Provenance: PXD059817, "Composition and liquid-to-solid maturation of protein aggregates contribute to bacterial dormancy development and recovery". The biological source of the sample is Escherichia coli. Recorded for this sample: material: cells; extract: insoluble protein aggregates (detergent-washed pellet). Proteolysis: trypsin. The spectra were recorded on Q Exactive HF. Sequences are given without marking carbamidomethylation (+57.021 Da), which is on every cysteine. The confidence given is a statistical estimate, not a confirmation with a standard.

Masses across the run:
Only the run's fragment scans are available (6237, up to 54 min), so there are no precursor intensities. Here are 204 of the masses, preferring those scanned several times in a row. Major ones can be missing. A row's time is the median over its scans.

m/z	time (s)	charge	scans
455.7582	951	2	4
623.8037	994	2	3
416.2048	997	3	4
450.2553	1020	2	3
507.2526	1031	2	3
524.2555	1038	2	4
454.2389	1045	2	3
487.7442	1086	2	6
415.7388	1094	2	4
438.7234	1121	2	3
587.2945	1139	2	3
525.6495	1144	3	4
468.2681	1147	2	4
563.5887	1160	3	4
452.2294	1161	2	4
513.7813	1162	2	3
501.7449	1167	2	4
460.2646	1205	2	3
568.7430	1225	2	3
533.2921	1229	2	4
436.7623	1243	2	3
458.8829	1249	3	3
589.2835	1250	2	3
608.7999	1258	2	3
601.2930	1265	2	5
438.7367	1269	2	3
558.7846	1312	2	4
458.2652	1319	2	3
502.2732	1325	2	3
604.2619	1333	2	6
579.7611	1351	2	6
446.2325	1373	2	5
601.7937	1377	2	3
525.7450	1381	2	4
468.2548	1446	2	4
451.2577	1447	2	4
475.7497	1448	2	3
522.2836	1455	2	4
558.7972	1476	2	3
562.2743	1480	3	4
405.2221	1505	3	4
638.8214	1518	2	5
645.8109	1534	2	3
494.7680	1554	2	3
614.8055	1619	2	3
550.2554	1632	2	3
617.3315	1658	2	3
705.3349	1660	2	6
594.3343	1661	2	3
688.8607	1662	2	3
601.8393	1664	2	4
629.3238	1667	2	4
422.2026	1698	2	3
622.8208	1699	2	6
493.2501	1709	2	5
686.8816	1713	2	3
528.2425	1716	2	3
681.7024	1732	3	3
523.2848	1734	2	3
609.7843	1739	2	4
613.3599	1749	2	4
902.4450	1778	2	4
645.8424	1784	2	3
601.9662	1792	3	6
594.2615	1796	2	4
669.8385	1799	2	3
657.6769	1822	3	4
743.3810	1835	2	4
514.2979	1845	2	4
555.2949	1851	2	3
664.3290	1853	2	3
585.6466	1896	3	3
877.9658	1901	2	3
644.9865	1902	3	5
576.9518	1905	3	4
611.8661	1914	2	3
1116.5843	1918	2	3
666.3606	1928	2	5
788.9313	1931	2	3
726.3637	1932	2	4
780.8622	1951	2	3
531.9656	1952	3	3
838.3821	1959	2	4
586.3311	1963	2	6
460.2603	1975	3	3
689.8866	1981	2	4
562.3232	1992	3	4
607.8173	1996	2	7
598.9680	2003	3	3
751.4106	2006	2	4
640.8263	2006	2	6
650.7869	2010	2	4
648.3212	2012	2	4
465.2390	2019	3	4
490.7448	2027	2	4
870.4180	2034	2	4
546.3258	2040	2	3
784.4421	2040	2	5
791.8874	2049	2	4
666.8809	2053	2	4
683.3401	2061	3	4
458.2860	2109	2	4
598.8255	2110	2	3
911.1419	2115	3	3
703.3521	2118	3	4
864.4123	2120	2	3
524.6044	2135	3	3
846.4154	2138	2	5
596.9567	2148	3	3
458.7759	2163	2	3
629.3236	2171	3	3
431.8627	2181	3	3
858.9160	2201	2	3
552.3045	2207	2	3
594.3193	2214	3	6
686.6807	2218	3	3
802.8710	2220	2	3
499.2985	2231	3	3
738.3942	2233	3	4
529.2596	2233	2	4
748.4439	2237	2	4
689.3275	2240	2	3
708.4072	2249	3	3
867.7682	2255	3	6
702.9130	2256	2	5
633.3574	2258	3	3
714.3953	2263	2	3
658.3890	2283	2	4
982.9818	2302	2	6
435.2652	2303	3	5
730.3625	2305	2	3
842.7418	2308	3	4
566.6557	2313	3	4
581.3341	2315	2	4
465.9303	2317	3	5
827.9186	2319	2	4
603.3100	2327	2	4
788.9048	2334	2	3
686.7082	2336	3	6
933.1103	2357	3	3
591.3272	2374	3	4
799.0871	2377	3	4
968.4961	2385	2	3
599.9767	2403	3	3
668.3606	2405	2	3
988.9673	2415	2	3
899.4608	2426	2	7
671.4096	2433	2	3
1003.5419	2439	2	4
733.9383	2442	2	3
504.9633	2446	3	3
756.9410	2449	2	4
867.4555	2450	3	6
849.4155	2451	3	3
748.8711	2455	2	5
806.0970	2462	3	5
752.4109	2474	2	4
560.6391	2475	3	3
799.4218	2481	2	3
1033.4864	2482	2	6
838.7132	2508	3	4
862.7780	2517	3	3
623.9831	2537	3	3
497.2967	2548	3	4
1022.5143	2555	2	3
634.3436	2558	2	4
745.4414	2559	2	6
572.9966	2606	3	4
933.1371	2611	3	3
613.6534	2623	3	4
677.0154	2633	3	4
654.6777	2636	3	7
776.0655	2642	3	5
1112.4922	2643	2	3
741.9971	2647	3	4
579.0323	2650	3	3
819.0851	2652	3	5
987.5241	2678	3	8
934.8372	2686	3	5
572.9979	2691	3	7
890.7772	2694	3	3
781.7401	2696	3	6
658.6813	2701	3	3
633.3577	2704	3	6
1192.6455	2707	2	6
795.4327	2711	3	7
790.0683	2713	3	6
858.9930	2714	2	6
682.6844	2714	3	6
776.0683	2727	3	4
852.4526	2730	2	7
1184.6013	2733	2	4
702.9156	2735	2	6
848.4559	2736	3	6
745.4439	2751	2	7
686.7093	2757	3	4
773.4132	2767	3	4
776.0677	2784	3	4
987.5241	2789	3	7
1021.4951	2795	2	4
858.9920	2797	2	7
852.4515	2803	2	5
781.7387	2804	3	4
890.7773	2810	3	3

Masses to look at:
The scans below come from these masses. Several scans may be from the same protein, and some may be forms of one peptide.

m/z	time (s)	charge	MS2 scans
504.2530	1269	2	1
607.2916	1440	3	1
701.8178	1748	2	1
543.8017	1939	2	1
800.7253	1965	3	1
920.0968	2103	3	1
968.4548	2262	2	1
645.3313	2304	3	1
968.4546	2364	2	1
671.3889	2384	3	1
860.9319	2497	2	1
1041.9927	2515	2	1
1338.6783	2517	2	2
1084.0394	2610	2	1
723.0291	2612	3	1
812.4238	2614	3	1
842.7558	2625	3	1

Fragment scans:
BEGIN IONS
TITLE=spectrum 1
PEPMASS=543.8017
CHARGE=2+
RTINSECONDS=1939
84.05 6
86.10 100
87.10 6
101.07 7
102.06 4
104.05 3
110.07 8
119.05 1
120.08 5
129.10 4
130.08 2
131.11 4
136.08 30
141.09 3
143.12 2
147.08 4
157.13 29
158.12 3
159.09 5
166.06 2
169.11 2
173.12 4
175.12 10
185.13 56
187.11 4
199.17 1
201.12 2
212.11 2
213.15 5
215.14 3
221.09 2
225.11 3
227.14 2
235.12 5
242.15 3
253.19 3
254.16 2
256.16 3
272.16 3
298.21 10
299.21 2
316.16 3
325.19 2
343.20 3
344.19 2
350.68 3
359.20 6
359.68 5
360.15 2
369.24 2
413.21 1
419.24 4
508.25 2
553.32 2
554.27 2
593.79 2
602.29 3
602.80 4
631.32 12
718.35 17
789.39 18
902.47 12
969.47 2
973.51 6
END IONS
Call: IALASPDMIR
Certainty: 99%
Other contenders: n/a
Protein: DNA-directed RNA polymerase subunit beta' (rpoC, P0A8T8)
Annotated peaks:
* 86.10 = imm. L/I
* 104.05 = imm. M
* 157.13 = a2
* 175.12 = y1
* 256.16 = int ALA
* 272.16 = int LAS
* 298.21 = b3
* 316.16 = y5^2
* 343.20 = int ALAS
* 350.68 = y6-H2O^2
* 359.68 = y6^2
* 419.24 = y3
* 631.32 = y5
* 718.35 = y6
* 789.39 = y7
* 902.47 = y8
* 973.51 = y9

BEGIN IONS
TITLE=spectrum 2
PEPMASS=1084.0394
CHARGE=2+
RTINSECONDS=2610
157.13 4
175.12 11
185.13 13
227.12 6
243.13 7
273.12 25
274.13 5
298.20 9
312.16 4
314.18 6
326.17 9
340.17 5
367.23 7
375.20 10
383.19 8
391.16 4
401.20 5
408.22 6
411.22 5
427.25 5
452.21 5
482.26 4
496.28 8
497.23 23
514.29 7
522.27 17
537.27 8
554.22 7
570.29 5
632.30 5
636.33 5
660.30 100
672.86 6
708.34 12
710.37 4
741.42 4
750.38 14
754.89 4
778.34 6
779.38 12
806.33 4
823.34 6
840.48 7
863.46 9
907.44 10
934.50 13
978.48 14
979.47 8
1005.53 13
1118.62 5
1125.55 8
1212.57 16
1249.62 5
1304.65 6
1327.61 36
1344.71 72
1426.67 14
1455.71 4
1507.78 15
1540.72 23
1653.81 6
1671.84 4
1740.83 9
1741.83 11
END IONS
Call: IALESLNVDSFAQAWFAER
Certainty: 99%
Other contenders: n/a
Protein: Uncharacterized protein YdhS (ydhS, P77148)
Annotated peaks:
* 175.12 = y1
* 185.13 = b2
* 375.20 = y3
* 401.20 = int ALES
* 496.28 = b5-H2O
* 514.29 = b5
* 522.27 = y4
* 708.34 = y5
* 741.42 = b7
* 779.38 = y6
* 840.48 = b8
* 907.44 = y7
* 978.48 = y8
* 1125.55 = y9
* 1212.57 = y10
* 1327.61 = y11
* 1426.67 = y12
* 1540.72 = y13
* 1653.81 = y14
* 1740.83 = y15
* 1741.83 = y15 iso1

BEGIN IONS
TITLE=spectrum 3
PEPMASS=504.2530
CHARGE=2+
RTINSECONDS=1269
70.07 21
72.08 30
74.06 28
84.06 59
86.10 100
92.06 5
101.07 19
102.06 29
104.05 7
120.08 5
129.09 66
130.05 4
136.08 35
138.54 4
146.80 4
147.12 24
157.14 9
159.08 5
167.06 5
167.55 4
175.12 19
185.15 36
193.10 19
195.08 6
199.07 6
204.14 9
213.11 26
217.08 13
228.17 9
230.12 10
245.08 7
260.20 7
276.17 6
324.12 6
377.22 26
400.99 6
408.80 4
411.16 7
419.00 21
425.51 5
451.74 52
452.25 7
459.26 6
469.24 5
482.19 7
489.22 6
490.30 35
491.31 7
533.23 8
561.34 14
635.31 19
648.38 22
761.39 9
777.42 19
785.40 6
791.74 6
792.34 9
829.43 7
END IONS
Call: ETESALTTR
Certainty: 99%
Other contenders: n/a
Protein: Multifunctional CCA protein (cca, P06961)
Annotated peaks:
* 74.06 = imm. T
* 86.10 = imm. L/I
* 102.06 = a1
* 175.12 = y1
* 276.17 = y2
* 377.22 = y3
* 490.30 = y4
* 561.34 = y5
* 648.38 = y6
* 777.42 = y7

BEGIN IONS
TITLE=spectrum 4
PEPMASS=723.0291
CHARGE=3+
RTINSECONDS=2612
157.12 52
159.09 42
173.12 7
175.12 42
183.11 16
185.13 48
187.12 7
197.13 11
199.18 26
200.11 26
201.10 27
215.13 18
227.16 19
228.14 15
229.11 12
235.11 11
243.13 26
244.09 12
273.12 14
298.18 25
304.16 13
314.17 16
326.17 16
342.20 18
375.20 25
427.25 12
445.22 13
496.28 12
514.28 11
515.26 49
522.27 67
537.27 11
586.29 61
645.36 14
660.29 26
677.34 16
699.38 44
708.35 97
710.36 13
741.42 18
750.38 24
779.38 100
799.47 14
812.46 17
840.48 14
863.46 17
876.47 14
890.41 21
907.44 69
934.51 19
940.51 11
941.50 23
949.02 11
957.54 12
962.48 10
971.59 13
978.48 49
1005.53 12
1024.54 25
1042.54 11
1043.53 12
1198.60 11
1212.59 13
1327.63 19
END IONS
The same neutral mass as scan 2, in a different charge state and at about the same time. Shared peaks include that scan's y1, y3, y4, y5, y6, y7, y8 and y10.
Call: IALESLNVDSFAQAWFAER
Certainty: 99%
Other contenders: n/a
Protein: Uncharacterized protein YdhS (ydhS, P77148)
Annotated peaks:
* 159.09 = imm. W
* 175.12 = y1
* 185.13 = b2
* 235.11 = int SF
* 243.13 = int LE
* 304.16 = y2
* 314.17 = int ALE
* 375.20 = y3
* 427.25 = b4
* 445.22 = y7-H2O^2
* 496.28 = b5-H2O
* 514.28 = b5
* 522.27 = y4
* 708.35 = y5
* 741.42 = b7
* 779.38 = y6
* 840.48 = b8
* 890.41 = y7-NH3
* 907.44 = y7
* 978.48 = y8
* 1024.54 = b10-H2O
* 1042.54 = b10
* 1212.59 = y10

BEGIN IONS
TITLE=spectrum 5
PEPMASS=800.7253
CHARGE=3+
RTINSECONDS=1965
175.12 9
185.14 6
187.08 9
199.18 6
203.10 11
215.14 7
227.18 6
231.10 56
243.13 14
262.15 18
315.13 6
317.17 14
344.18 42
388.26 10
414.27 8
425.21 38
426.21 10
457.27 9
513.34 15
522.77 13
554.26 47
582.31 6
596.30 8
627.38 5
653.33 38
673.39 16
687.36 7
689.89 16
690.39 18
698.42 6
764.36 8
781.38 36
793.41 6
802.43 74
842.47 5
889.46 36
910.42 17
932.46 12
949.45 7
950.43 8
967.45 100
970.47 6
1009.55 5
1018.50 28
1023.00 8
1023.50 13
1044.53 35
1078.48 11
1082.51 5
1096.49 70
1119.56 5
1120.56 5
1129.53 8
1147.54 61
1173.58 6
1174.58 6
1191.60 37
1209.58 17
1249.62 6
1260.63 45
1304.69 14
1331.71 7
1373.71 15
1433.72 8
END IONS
Call: KATIVNAGSSDFLEGEQVEYSR
Certainty: 99%
Other contenders: n/a
Protein: DNA-directed RNA polymerase subunit beta' (rpoC, P0A8T8)
Annotated peaks:
* 175.12 = y1
* 215.14 = int TI
* 243.13 = int LE
* 262.15 = y2
* 315.13 = int GEQ
* 414.27 = b4
* 425.21 = y3
* 513.34 = b5
* 522.77 = b11^2
* 554.26 = y4
* 596.30 = b12^2
* 627.38 = b6
* 653.33 = y5
* 698.42 = b7
* 764.36 = y6-NH3
* 781.38 = y6
* 842.47 = b9
* 910.42 = y7
* 967.45 = y8
* 1044.53 = b11
* 1078.48 = y9-H2O
* 1096.49 = y9
* 1173.58 = b12-H2O
* 1174.58 = b12-NH3
* 1191.60 = b12
* 1209.58 = y10
* 1304.69 = b13
* 1433.72 = b14

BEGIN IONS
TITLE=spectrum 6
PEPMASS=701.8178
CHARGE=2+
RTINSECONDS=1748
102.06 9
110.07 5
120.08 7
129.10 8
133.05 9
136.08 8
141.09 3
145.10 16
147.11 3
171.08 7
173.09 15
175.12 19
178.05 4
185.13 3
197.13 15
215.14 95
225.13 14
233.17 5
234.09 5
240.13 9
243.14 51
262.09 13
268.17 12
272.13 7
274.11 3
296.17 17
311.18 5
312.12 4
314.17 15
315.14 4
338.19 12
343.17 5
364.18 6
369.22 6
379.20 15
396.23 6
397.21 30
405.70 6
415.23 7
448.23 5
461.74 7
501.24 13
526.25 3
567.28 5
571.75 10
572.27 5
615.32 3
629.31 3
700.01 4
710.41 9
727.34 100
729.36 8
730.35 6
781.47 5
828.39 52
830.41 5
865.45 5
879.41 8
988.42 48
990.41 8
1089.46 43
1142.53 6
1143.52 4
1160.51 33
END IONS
Call: ELATCTPEYYR
Certainty: 99%
Other contenders: n/a
Protein: Leucine--tRNA ligase (leuS, Q8XBN8)
Annotated peaks:
* 102.06 = a1
* 136.08 = imm. Y
* 173.09 = int AT
* 175.12 = y1
* 185.13 = int LA
* 215.14 = a2
* 225.13 = b2-H2O
* 243.14 = b2
* 296.17 = b3-H2O
* 314.17 = b3
* 338.19 = y2
* 364.18 = y5^2
* 397.21 = b4-H2O
* 415.23 = b4
* 501.24 = y3
* 571.75 = y9-H2O^2
* 727.34 = y5
* 828.39 = y6
* 988.42 = y7
* 1089.46 = y8
* 1160.51 = y9

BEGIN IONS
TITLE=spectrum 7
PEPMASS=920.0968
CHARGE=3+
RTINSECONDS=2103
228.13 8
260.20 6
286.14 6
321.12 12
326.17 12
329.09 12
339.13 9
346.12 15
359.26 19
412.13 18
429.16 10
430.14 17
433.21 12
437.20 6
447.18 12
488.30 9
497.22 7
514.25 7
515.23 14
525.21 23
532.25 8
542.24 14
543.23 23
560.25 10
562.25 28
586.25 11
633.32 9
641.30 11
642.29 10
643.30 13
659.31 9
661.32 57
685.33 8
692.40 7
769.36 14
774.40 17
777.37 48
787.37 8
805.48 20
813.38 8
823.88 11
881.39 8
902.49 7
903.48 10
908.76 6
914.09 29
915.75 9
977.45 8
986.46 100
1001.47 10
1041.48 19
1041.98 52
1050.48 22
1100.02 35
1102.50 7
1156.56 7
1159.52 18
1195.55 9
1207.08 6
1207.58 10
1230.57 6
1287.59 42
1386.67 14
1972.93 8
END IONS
Call: QGCTIVQPLDMEVGAGTSHPMTCLR
Certainty: 99%
Other contenders: n/a
Protein: Glycine--tRNA ligase alpha subunit (glyQ, P67026)
Annotated peaks:
* 286.14 = int EVG
* 326.17 = int PLD
* 329.09 = b3-NH3
* 346.12 = b3
* 429.16 = b4-H2O
* 430.14 = b4-NH3
* 532.25 = y4-NH3
* 542.24 = b5-H2O
* 543.23 = b5-NH3
* 560.25 = b5
* 586.25 = int PLDME
* 641.30 = b6-H2O
* 642.29 = b6-NH3
* 659.31 = b6
* 685.33 = y13-NH3^2
* 769.36 = b7-H2O
* 777.37 = y6
* 787.37 = b7
* 823.88 = y15^2
* 881.39 = y16^2
* 914.09 = parent-H2O^3
* 977.45 = y18-H2O^2
* 986.46 = y18^2
* 1001.47 = y8
* 1041.48 = y19-H2O^2
* 1041.98 = y19-NH3^2
* 1050.48 = y19^2
* 1100.02 = y20^2
* 1102.50 = y9
* 1156.56 = y21^2
* 1159.52 = y10
* 1207.08 = y22^2
* 1207.58 = y22^2 iso1
* 1230.57 = y11
* 1287.59 = y12
* 1386.67 = y13

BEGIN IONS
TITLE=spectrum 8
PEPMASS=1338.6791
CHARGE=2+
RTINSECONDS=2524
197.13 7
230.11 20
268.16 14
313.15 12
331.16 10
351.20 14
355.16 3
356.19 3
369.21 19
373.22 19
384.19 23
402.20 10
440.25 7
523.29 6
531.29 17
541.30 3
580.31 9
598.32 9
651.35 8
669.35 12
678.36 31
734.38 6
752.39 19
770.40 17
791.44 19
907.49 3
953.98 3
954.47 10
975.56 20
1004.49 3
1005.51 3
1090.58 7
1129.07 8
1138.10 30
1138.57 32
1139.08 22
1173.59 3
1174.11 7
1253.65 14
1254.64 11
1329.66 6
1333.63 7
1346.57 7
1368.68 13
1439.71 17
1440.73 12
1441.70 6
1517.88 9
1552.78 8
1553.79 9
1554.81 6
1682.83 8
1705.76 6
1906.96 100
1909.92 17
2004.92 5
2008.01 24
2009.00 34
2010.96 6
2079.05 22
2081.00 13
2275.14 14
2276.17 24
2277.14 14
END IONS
Call: TQTAPVATPQELADYDAIIFGTPTR
Certainty: 99%
Other contenders: n/a
Protein: NAD(P)H dehydrogenase (quinone) (wrbA, P0A8G6)
Annotated peaks:
* 197.13 = int PV
* 230.11 = b2
* 268.16 = int APV
* 313.15 = b3-H2O
* 331.16 = b3
* 355.16 = int PQE
* 356.19 = y3-NH3
* 369.21 = int TAPV
* 373.22 = y3
* 384.19 = b4-H2O
* 402.20 = b4
* 531.29 = y5
* 580.31 = b6-H2O
* 598.32 = b6
* 651.35 = b7-H2O
* 669.35 = b7
* 678.36 = y6
* 752.39 = b8-H2O
* 770.40 = b8
* 791.44 = y7
* 953.98 = y17^2
* 975.56 = y9
* 1090.58 = y10
* 1129.07 = y21-H2O^2
* 1138.10 = y21^2
* 1173.59 = y22^2
* 1253.65 = y11
* 1329.66 = parent-H2O^2
* 1368.68 = y12
* 1439.71 = y13
* 1552.78 = y14
* 1553.79 = y14 iso1
* 1906.96 = y17
* 2008.01 = y18
* 2009.00 = y18 iso1
* 2079.05 = y19
* 2275.14 = y21

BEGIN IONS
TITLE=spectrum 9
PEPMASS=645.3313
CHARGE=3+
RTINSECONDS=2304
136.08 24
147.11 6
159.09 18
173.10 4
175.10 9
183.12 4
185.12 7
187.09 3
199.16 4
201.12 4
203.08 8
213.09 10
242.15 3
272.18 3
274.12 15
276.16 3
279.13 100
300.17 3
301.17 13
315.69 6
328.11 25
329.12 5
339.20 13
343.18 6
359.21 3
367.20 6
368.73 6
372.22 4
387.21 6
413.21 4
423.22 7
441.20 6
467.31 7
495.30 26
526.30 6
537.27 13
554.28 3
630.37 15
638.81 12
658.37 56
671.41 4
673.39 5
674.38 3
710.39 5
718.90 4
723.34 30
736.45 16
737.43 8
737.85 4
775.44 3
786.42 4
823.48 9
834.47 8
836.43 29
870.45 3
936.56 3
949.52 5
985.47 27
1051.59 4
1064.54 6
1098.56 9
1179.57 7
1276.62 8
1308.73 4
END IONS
Call: GRAPLYPDDILWNFEK
Certainty: 99%
Other contenders: n/a
Protein: Thioredoxin/glutathione peroxidase BtuE (btuE, P06610)
Annotated peaks:
* 136.08 = imm. Y
* 147.11 = y1
* 159.09 = imm. W
* 276.16 = y2
* 328.11 = int PDD
* 423.22 = y3
* 441.20 = int PDDI
* 467.31 = a5
* 495.30 = b5
* 537.27 = y4
* 554.28 = int PDDIL
* 630.37 = a6
* 638.81 = y10^2
* 658.37 = b6
* 723.34 = y5
* 836.43 = y6
* 870.45 = b8
* 949.52 = y7
* 985.47 = b9
* 1064.54 = y8
* 1098.56 = b10
* 1179.57 = y9
* 1276.62 = y10

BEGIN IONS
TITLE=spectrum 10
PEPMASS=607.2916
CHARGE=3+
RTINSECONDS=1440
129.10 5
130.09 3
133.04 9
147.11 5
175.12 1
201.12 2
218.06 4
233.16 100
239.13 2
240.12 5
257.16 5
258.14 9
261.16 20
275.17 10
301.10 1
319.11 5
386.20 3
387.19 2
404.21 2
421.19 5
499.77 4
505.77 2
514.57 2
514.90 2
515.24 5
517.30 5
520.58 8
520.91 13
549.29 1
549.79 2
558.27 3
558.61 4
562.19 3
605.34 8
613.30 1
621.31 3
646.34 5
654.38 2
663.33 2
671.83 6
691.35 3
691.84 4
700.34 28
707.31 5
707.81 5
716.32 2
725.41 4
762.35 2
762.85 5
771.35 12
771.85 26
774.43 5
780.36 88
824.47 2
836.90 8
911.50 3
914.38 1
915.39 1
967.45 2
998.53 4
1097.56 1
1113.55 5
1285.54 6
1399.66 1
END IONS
Call: FICGTQDSHKELEQK
Certainty: 99%
Other contenders: n/a
Protein: 2-amino-3-ketobutyrate coenzyme A ligase (kbl, P0AB78)
Annotated peaks:
* 129.10 = y1-H2O
* 130.09 = y1-NH3
* 133.04 = imm. C(cam)
* 147.11 = y1
* 218.06 = int CG
* 233.16 = a2
* 257.16 = y2-H2O
* 258.14 = y2-NH3
* 261.16 = b2
* 275.17 = y2
* 301.10 = int CGT-H2O
* 319.11 = int CGT
* 386.20 = y3-H2O
* 404.21 = y3
* 421.19 = b3
* 499.77 = y8^2
* 517.30 = y4
* 520.58 = y13^3
* 520.91 = y13^3 iso1
* 558.27 = y14^3
* 558.61 = y14^3 iso1
* 621.31 = y10^2
* 646.34 = y5
* 663.33 = y11-NH3^2
* 671.83 = y11^2
* 691.35 = y12-H2O^2
* 691.84 = y12-NH3^2
* 700.34 = y12^2
* 707.31 = b6
* 771.35 = y13-H2O^2
* 771.85 = y13-NH3^2
* 774.43 = y6
* 780.36 = y13^2
* 836.90 = y14^2
* 911.50 = y7
* 998.53 = y8
* 1113.55 = y9
* 1399.66 = y12

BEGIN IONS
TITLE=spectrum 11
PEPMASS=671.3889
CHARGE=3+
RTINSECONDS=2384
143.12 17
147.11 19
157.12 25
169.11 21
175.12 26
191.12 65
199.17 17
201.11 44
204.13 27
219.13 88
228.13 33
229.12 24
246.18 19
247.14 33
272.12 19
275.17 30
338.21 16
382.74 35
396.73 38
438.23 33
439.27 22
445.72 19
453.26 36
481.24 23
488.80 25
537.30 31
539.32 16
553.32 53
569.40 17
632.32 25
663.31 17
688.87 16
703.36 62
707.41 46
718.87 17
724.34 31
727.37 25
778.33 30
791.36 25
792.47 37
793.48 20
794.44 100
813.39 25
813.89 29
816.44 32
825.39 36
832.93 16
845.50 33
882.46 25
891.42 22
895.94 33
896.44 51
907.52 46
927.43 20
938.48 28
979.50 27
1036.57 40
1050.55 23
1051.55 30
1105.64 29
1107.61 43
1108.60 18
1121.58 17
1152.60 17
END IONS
Call: RPKEPAILAEISGIVSFGK
Certainty: 99%
Other contenders: n/a
Protein: DNA-directed RNA polymerase subunit beta' (rpoC, P0A8T8)
Annotated peaks:
* 147.11 = y1
* 204.13 = y2
* 438.23 = y4
* 488.80 = b9^2
* 537.30 = y5
* 553.32 = b10^2
* 707.41 = y7
* 792.47 = b7
* 794.44 = y8
* 907.52 = y9
* 1036.57 = y10
* 1105.64 = b10
* 1107.61 = y11

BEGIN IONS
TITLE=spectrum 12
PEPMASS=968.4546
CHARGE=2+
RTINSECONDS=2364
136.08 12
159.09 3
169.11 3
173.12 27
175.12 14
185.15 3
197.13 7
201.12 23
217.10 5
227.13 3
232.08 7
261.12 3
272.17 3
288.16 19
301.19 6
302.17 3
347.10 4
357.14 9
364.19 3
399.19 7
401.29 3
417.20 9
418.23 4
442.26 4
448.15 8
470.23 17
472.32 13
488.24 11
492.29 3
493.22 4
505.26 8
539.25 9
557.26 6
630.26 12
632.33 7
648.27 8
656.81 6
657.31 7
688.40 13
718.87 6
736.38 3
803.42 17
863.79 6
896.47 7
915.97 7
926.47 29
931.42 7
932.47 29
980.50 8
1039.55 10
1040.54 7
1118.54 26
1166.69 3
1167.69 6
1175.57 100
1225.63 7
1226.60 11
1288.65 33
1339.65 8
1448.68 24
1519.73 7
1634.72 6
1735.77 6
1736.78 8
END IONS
Call: SITDACIGWEDTDALLR
Certainty: 99%
Other contenders: n/a
Protein: Phospho-2-dehydro-3-deoxyheptonate aldolase, Phe-sensitive (aroG, P0AB92)
Annotated peaks:
* 175.12 = y1
* 201.12 = b2
* 232.08 = int AC
* 302.17 = b3
* 347.10 = int DAC
* 399.19 = b4-H2O
* 401.29 = y3
* 417.20 = b4
* 448.15 = int TDAC
* 470.23 = b5-H2O
* 472.32 = y4
* 488.24 = b5
* 630.26 = b6-H2O
* 648.27 = b6
* 688.40 = y6
* 803.42 = y7
* 932.47 = y8
* 1118.54 = y9
* 1175.57 = y10
* 1288.65 = y11
* 1448.68 = y12
* 1519.73 = y13
* 1634.72 = y14
* 1735.77 = y15
* 1736.78 = y15 iso1

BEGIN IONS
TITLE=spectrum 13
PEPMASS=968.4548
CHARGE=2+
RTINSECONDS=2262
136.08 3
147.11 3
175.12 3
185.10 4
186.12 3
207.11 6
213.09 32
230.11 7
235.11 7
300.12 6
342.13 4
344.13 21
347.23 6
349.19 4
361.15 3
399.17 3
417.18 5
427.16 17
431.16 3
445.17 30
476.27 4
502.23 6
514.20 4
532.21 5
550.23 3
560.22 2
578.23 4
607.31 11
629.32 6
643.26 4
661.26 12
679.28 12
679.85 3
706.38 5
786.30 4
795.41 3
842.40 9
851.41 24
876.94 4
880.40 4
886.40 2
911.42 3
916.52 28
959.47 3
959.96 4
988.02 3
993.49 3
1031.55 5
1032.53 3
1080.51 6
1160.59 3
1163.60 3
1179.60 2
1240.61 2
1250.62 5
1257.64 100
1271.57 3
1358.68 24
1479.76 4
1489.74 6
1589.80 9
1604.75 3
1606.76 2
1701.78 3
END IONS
Call: FSPDMTPEDPIVMESIK
Certainty: 99%
Other contenders: n/a
Protein: Thioredoxin/glutathione peroxidase BtuE (btuE, P06610)
Annotated peaks:
* 147.11 = y1
* 207.11 = a2
* 213.09 = int PD
* 235.11 = b2
* 300.12 = int SPD
* 342.13 = int PED
* 344.13 = int PDM
* 347.23 = y3
* 431.16 = int SPDM
* 445.17 = int PDMT
* 476.27 = y4
* 550.23 = a5
* 560.22 = b5-H2O
* 578.23 = b5
* 607.31 = y5
* 629.32 = y11^2
* 661.26 = b6-H2O
* 679.28 = b6
* 679.85 = y12^2
* 706.38 = y6
* 842.40 = y15-H2O^2
* 851.41 = y15^2
* 886.40 = y16-NH3^2
* 916.52 = y8
* 1031.55 = y9
* 1160.59 = y10
* 1240.61 = y11-NH3
* 1257.64 = y11
* 1358.68 = y12
* 1604.75 = y14

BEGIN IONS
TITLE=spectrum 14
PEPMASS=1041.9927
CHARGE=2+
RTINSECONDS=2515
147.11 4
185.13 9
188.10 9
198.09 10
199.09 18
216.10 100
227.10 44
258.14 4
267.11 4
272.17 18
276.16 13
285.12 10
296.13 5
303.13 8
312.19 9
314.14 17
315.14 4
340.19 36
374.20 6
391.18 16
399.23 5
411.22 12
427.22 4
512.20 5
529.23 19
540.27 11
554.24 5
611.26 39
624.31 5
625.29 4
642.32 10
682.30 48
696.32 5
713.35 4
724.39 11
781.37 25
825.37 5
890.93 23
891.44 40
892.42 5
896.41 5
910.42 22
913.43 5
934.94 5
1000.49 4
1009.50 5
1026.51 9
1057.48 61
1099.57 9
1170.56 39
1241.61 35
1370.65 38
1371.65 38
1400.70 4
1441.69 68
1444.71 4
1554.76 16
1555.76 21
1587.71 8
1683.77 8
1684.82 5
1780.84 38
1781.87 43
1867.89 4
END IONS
Call: NTSPEIAEAIFEVAGYDEK
Certainty: 99%
Other contenders: n/a
Protein: Uncharacterized protein YccJ (yccJ, P0AB16)
Annotated peaks:
* 147.11 = y1
* 185.13 = int IA
* 188.10 = a2
* 198.09 = b2-H2O
* 216.10 = b2
* 227.10 = int PE
* 258.14 = y2-H2O
* 276.16 = y2
* 285.12 = b3-H2O
* 303.13 = b3
* 340.19 = int PEI
* 391.18 = y3
* 411.22 = int PEIA
* 427.22 = int SPEI
* 512.20 = b5-NH3
* 529.23 = b5
* 540.27 = int PEIAE
* 554.24 = y4
* 611.26 = y5
* 624.31 = b6-H2O
* 625.29 = b6-NH3
* 642.32 = b6
* 682.30 = y6
* 696.32 = b7-NH3
* 713.35 = b7
* 781.37 = y7
* 825.37 = b8-NH3
* 890.93 = y16^2
* 891.44 = y16^2 iso1
* 896.41 = b9-NH3
* 910.42 = y8
* 913.43 = b9
* 1009.50 = b10-NH3
* 1026.51 = b10
* 1057.48 = y9
* 1170.56 = y10
* 1241.61 = y11
* 1370.65 = y12
* 1371.65 = y12 iso1
* 1441.69 = y13
* 1554.76 = y14
* 1555.76 = y14 iso1
* 1780.84 = y16
* 1867.89 = y17

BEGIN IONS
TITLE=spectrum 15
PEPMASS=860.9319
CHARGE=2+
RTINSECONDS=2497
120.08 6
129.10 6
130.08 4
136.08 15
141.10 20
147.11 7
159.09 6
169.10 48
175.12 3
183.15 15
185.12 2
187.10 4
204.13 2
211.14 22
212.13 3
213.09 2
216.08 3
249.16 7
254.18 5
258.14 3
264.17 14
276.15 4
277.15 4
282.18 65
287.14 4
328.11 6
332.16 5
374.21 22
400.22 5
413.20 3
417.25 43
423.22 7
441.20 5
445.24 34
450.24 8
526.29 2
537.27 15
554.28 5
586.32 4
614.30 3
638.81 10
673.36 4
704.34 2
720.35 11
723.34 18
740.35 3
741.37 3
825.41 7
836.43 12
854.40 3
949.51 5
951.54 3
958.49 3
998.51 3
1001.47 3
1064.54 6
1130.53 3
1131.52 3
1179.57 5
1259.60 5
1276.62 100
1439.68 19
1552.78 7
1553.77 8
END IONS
Against scan 9, the neutral mass is about 213.12 Da lighter. The peaks in common include that scan's y4, y5, y6, y7, y8, y9, y10 and y10^2. Moved by the same mass: scan 9's b5 to 282.18 (b3 here), b6 to 445.24 (b4 here).
Call: APLYPDDILWNFEK
Certainty: 99%
Other contenders: n/a
Protein: Thioredoxin/glutathione peroxidase BtuE (btuE, P06610)
Annotated peaks:
* 120.08 = imm. F
* 129.10 = y1-H2O
* 136.08 = imm. Y
* 141.10 = a2
* 147.11 = y1
* 159.09 = imm. W
* 169.10 = b2
* 183.15 = int PL-CO
* 211.14 = int PL
* 213.09 = int PD
* 258.14 = y2-H2O
* 264.17 = b3-H2O
* 276.15 = y2
* 282.18 = b3
* 328.11 = int PDD
* 374.21 = int PLY
* 417.25 = a4
* 423.22 = y3
* 441.20 = int PDDI
* 445.24 = b4
* 537.27 = y4
* 554.28 = int PDDIL
* 638.81 = y10^2
* 720.35 = y11^2
* 723.34 = y5
* 825.41 = y13^2
* 836.43 = y6
* 949.51 = y7
* 998.51 = b9
* 1064.54 = y8
* 1179.57 = y9
* 1259.60 = y10-NH3
* 1276.62 = y10
* 1439.68 = y11
* 1552.78 = y12

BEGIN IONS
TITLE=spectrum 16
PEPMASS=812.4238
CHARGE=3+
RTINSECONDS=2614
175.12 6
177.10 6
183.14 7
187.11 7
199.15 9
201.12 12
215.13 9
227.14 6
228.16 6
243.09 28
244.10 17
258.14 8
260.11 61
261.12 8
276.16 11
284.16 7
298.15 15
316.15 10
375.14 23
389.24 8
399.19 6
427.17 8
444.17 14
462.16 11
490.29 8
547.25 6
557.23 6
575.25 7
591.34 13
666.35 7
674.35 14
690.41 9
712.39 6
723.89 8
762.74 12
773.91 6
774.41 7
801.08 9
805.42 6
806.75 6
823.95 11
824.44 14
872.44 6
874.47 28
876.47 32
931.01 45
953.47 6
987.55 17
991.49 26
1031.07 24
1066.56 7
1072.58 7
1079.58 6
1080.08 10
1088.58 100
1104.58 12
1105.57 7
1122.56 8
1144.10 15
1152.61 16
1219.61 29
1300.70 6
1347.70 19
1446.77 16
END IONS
Call: MQDSILTTVVKDIDGEVTTLEK
Certainty: 99%
Other contenders: n/a
Protein: Thioredoxin/glutathione peroxidase BtuE (btuE, P06610)
Annotated peaks:
* 199.15 = int VV
* 258.14 = y2-H2O
* 260.11 = b2
* 276.16 = y2
* 316.15 = int DSI
* 375.14 = b3
* 389.24 = y3
* 462.16 = b4
* 490.29 = y4
* 575.25 = b5
* 591.34 = y5
* 666.35 = b12^2
* 674.35 = y12^2
* 690.41 = y6
* 723.89 = y13^2
* 806.75 = parent-NH3^3
* 823.95 = y15^2
* 824.44 = y15^2 iso1
* 874.47 = y16^2
* 876.47 = y8
* 931.01 = y17^2
* 987.55 = y18^2
* 991.49 = y9
* 1031.07 = y19^2
* 1079.58 = y20-H2O^2
* 1080.08 = y20-NH3^2
* 1104.58 = y10
* 1144.10 = y21-NH3^2
* 1152.61 = y21^2
* 1219.61 = y11
* 1347.70 = y12
* 1446.77 = y13

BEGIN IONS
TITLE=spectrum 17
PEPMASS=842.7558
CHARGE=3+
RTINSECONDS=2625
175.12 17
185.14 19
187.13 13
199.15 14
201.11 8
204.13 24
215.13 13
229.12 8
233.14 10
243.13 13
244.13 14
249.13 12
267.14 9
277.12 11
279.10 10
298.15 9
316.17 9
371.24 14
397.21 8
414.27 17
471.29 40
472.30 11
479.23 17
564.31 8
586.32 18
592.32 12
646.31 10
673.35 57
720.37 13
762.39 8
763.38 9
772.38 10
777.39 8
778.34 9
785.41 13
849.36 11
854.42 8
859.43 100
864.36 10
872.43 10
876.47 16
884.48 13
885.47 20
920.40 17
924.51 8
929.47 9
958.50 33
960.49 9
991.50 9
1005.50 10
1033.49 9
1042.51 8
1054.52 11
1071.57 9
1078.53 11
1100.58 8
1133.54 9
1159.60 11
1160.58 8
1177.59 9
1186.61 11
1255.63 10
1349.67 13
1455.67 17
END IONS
Call: LAMYIQGVDSVYDLVWSDGPLGK
Certainty: 99%
Other contenders: n/a
Protein: Glycine--tRNA ligase alpha subunit (glyQ, P67026)
Annotated peaks:
* 204.13 = y2
* 229.12 = int DL
* 279.10 = int YD
* 316.17 = b3
* 414.27 = y4
* 471.29 = y5
* 479.23 = b4
* 586.32 = y6
* 592.32 = b5
* 673.35 = y7
* 720.37 = b6
* 777.39 = b7
* 859.43 = y8
* 876.47 = b8
* 958.50 = y9
* 991.50 = b9
* 1071.57 = y10
* 1078.53 = b10
* 1177.59 = b11
* 1186.61 = y11
* 1349.67 = y12
* 1455.67 = b13

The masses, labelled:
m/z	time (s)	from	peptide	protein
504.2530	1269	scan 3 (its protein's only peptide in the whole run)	ETESALTTR	cca (rests on one peptide)
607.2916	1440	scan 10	FICGTQDSHKELEQK	kbl
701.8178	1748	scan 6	ELATCTPEYYR	leuS
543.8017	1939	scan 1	IALASPDMIR	rpoC
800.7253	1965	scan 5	KATIVNAGSSDFLEGEQVEYSR	rpoC
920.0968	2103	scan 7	QGCTIVQPLDMEVGAGTSHPMTCLR	glyQ
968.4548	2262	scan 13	FSPDMTPEDPIVMESIK	btuE
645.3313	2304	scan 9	GRAPLYPDDILWNFEK	btuE
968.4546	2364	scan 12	SITDACIGWEDTDALLR	aroG
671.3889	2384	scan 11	RPKEPAILAEISGIVSFGK	rpoC
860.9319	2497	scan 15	APLYPDDILWNFEK	btuE
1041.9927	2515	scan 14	NTSPEIAEAIFEVAGYDEK	yccJ
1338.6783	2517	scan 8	TQTAPVATPQELADYDAIIFGTPTR	wrbA
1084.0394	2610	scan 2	IALESLNVDSFAQAWFAER	ydhS
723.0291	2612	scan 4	IALESLNVDSFAQAWFAER	ydhS
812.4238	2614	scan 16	MQDSILTTVVKDIDGEVTTLEK	btuE
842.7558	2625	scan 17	LAMYIQGVDSVYDLVWSDGPLGK	glyQ

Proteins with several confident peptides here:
- Scans 1, 5 and 11: 3 peptides of DNA-directed RNA polymerase subunit beta' (rpoC, P0A8T8). These scans cover residues 22-31, 1149-1167 and 1263-1284 of its 1407 residues.
- Scans 7 and 17: 2 peptides of Glycine--tRNA ligase alpha subunit (glyQ, P67026). These scans cover residues 23-47 and 170-192 of its 303 residues.
- Scans 9, 13, 15 and 16: 4 peptides of Thioredoxin/glutathione peroxidase BtuE (btuE, P06610). These scans cover residues 1-22, 134-149 and 162-178 of its 183 residues.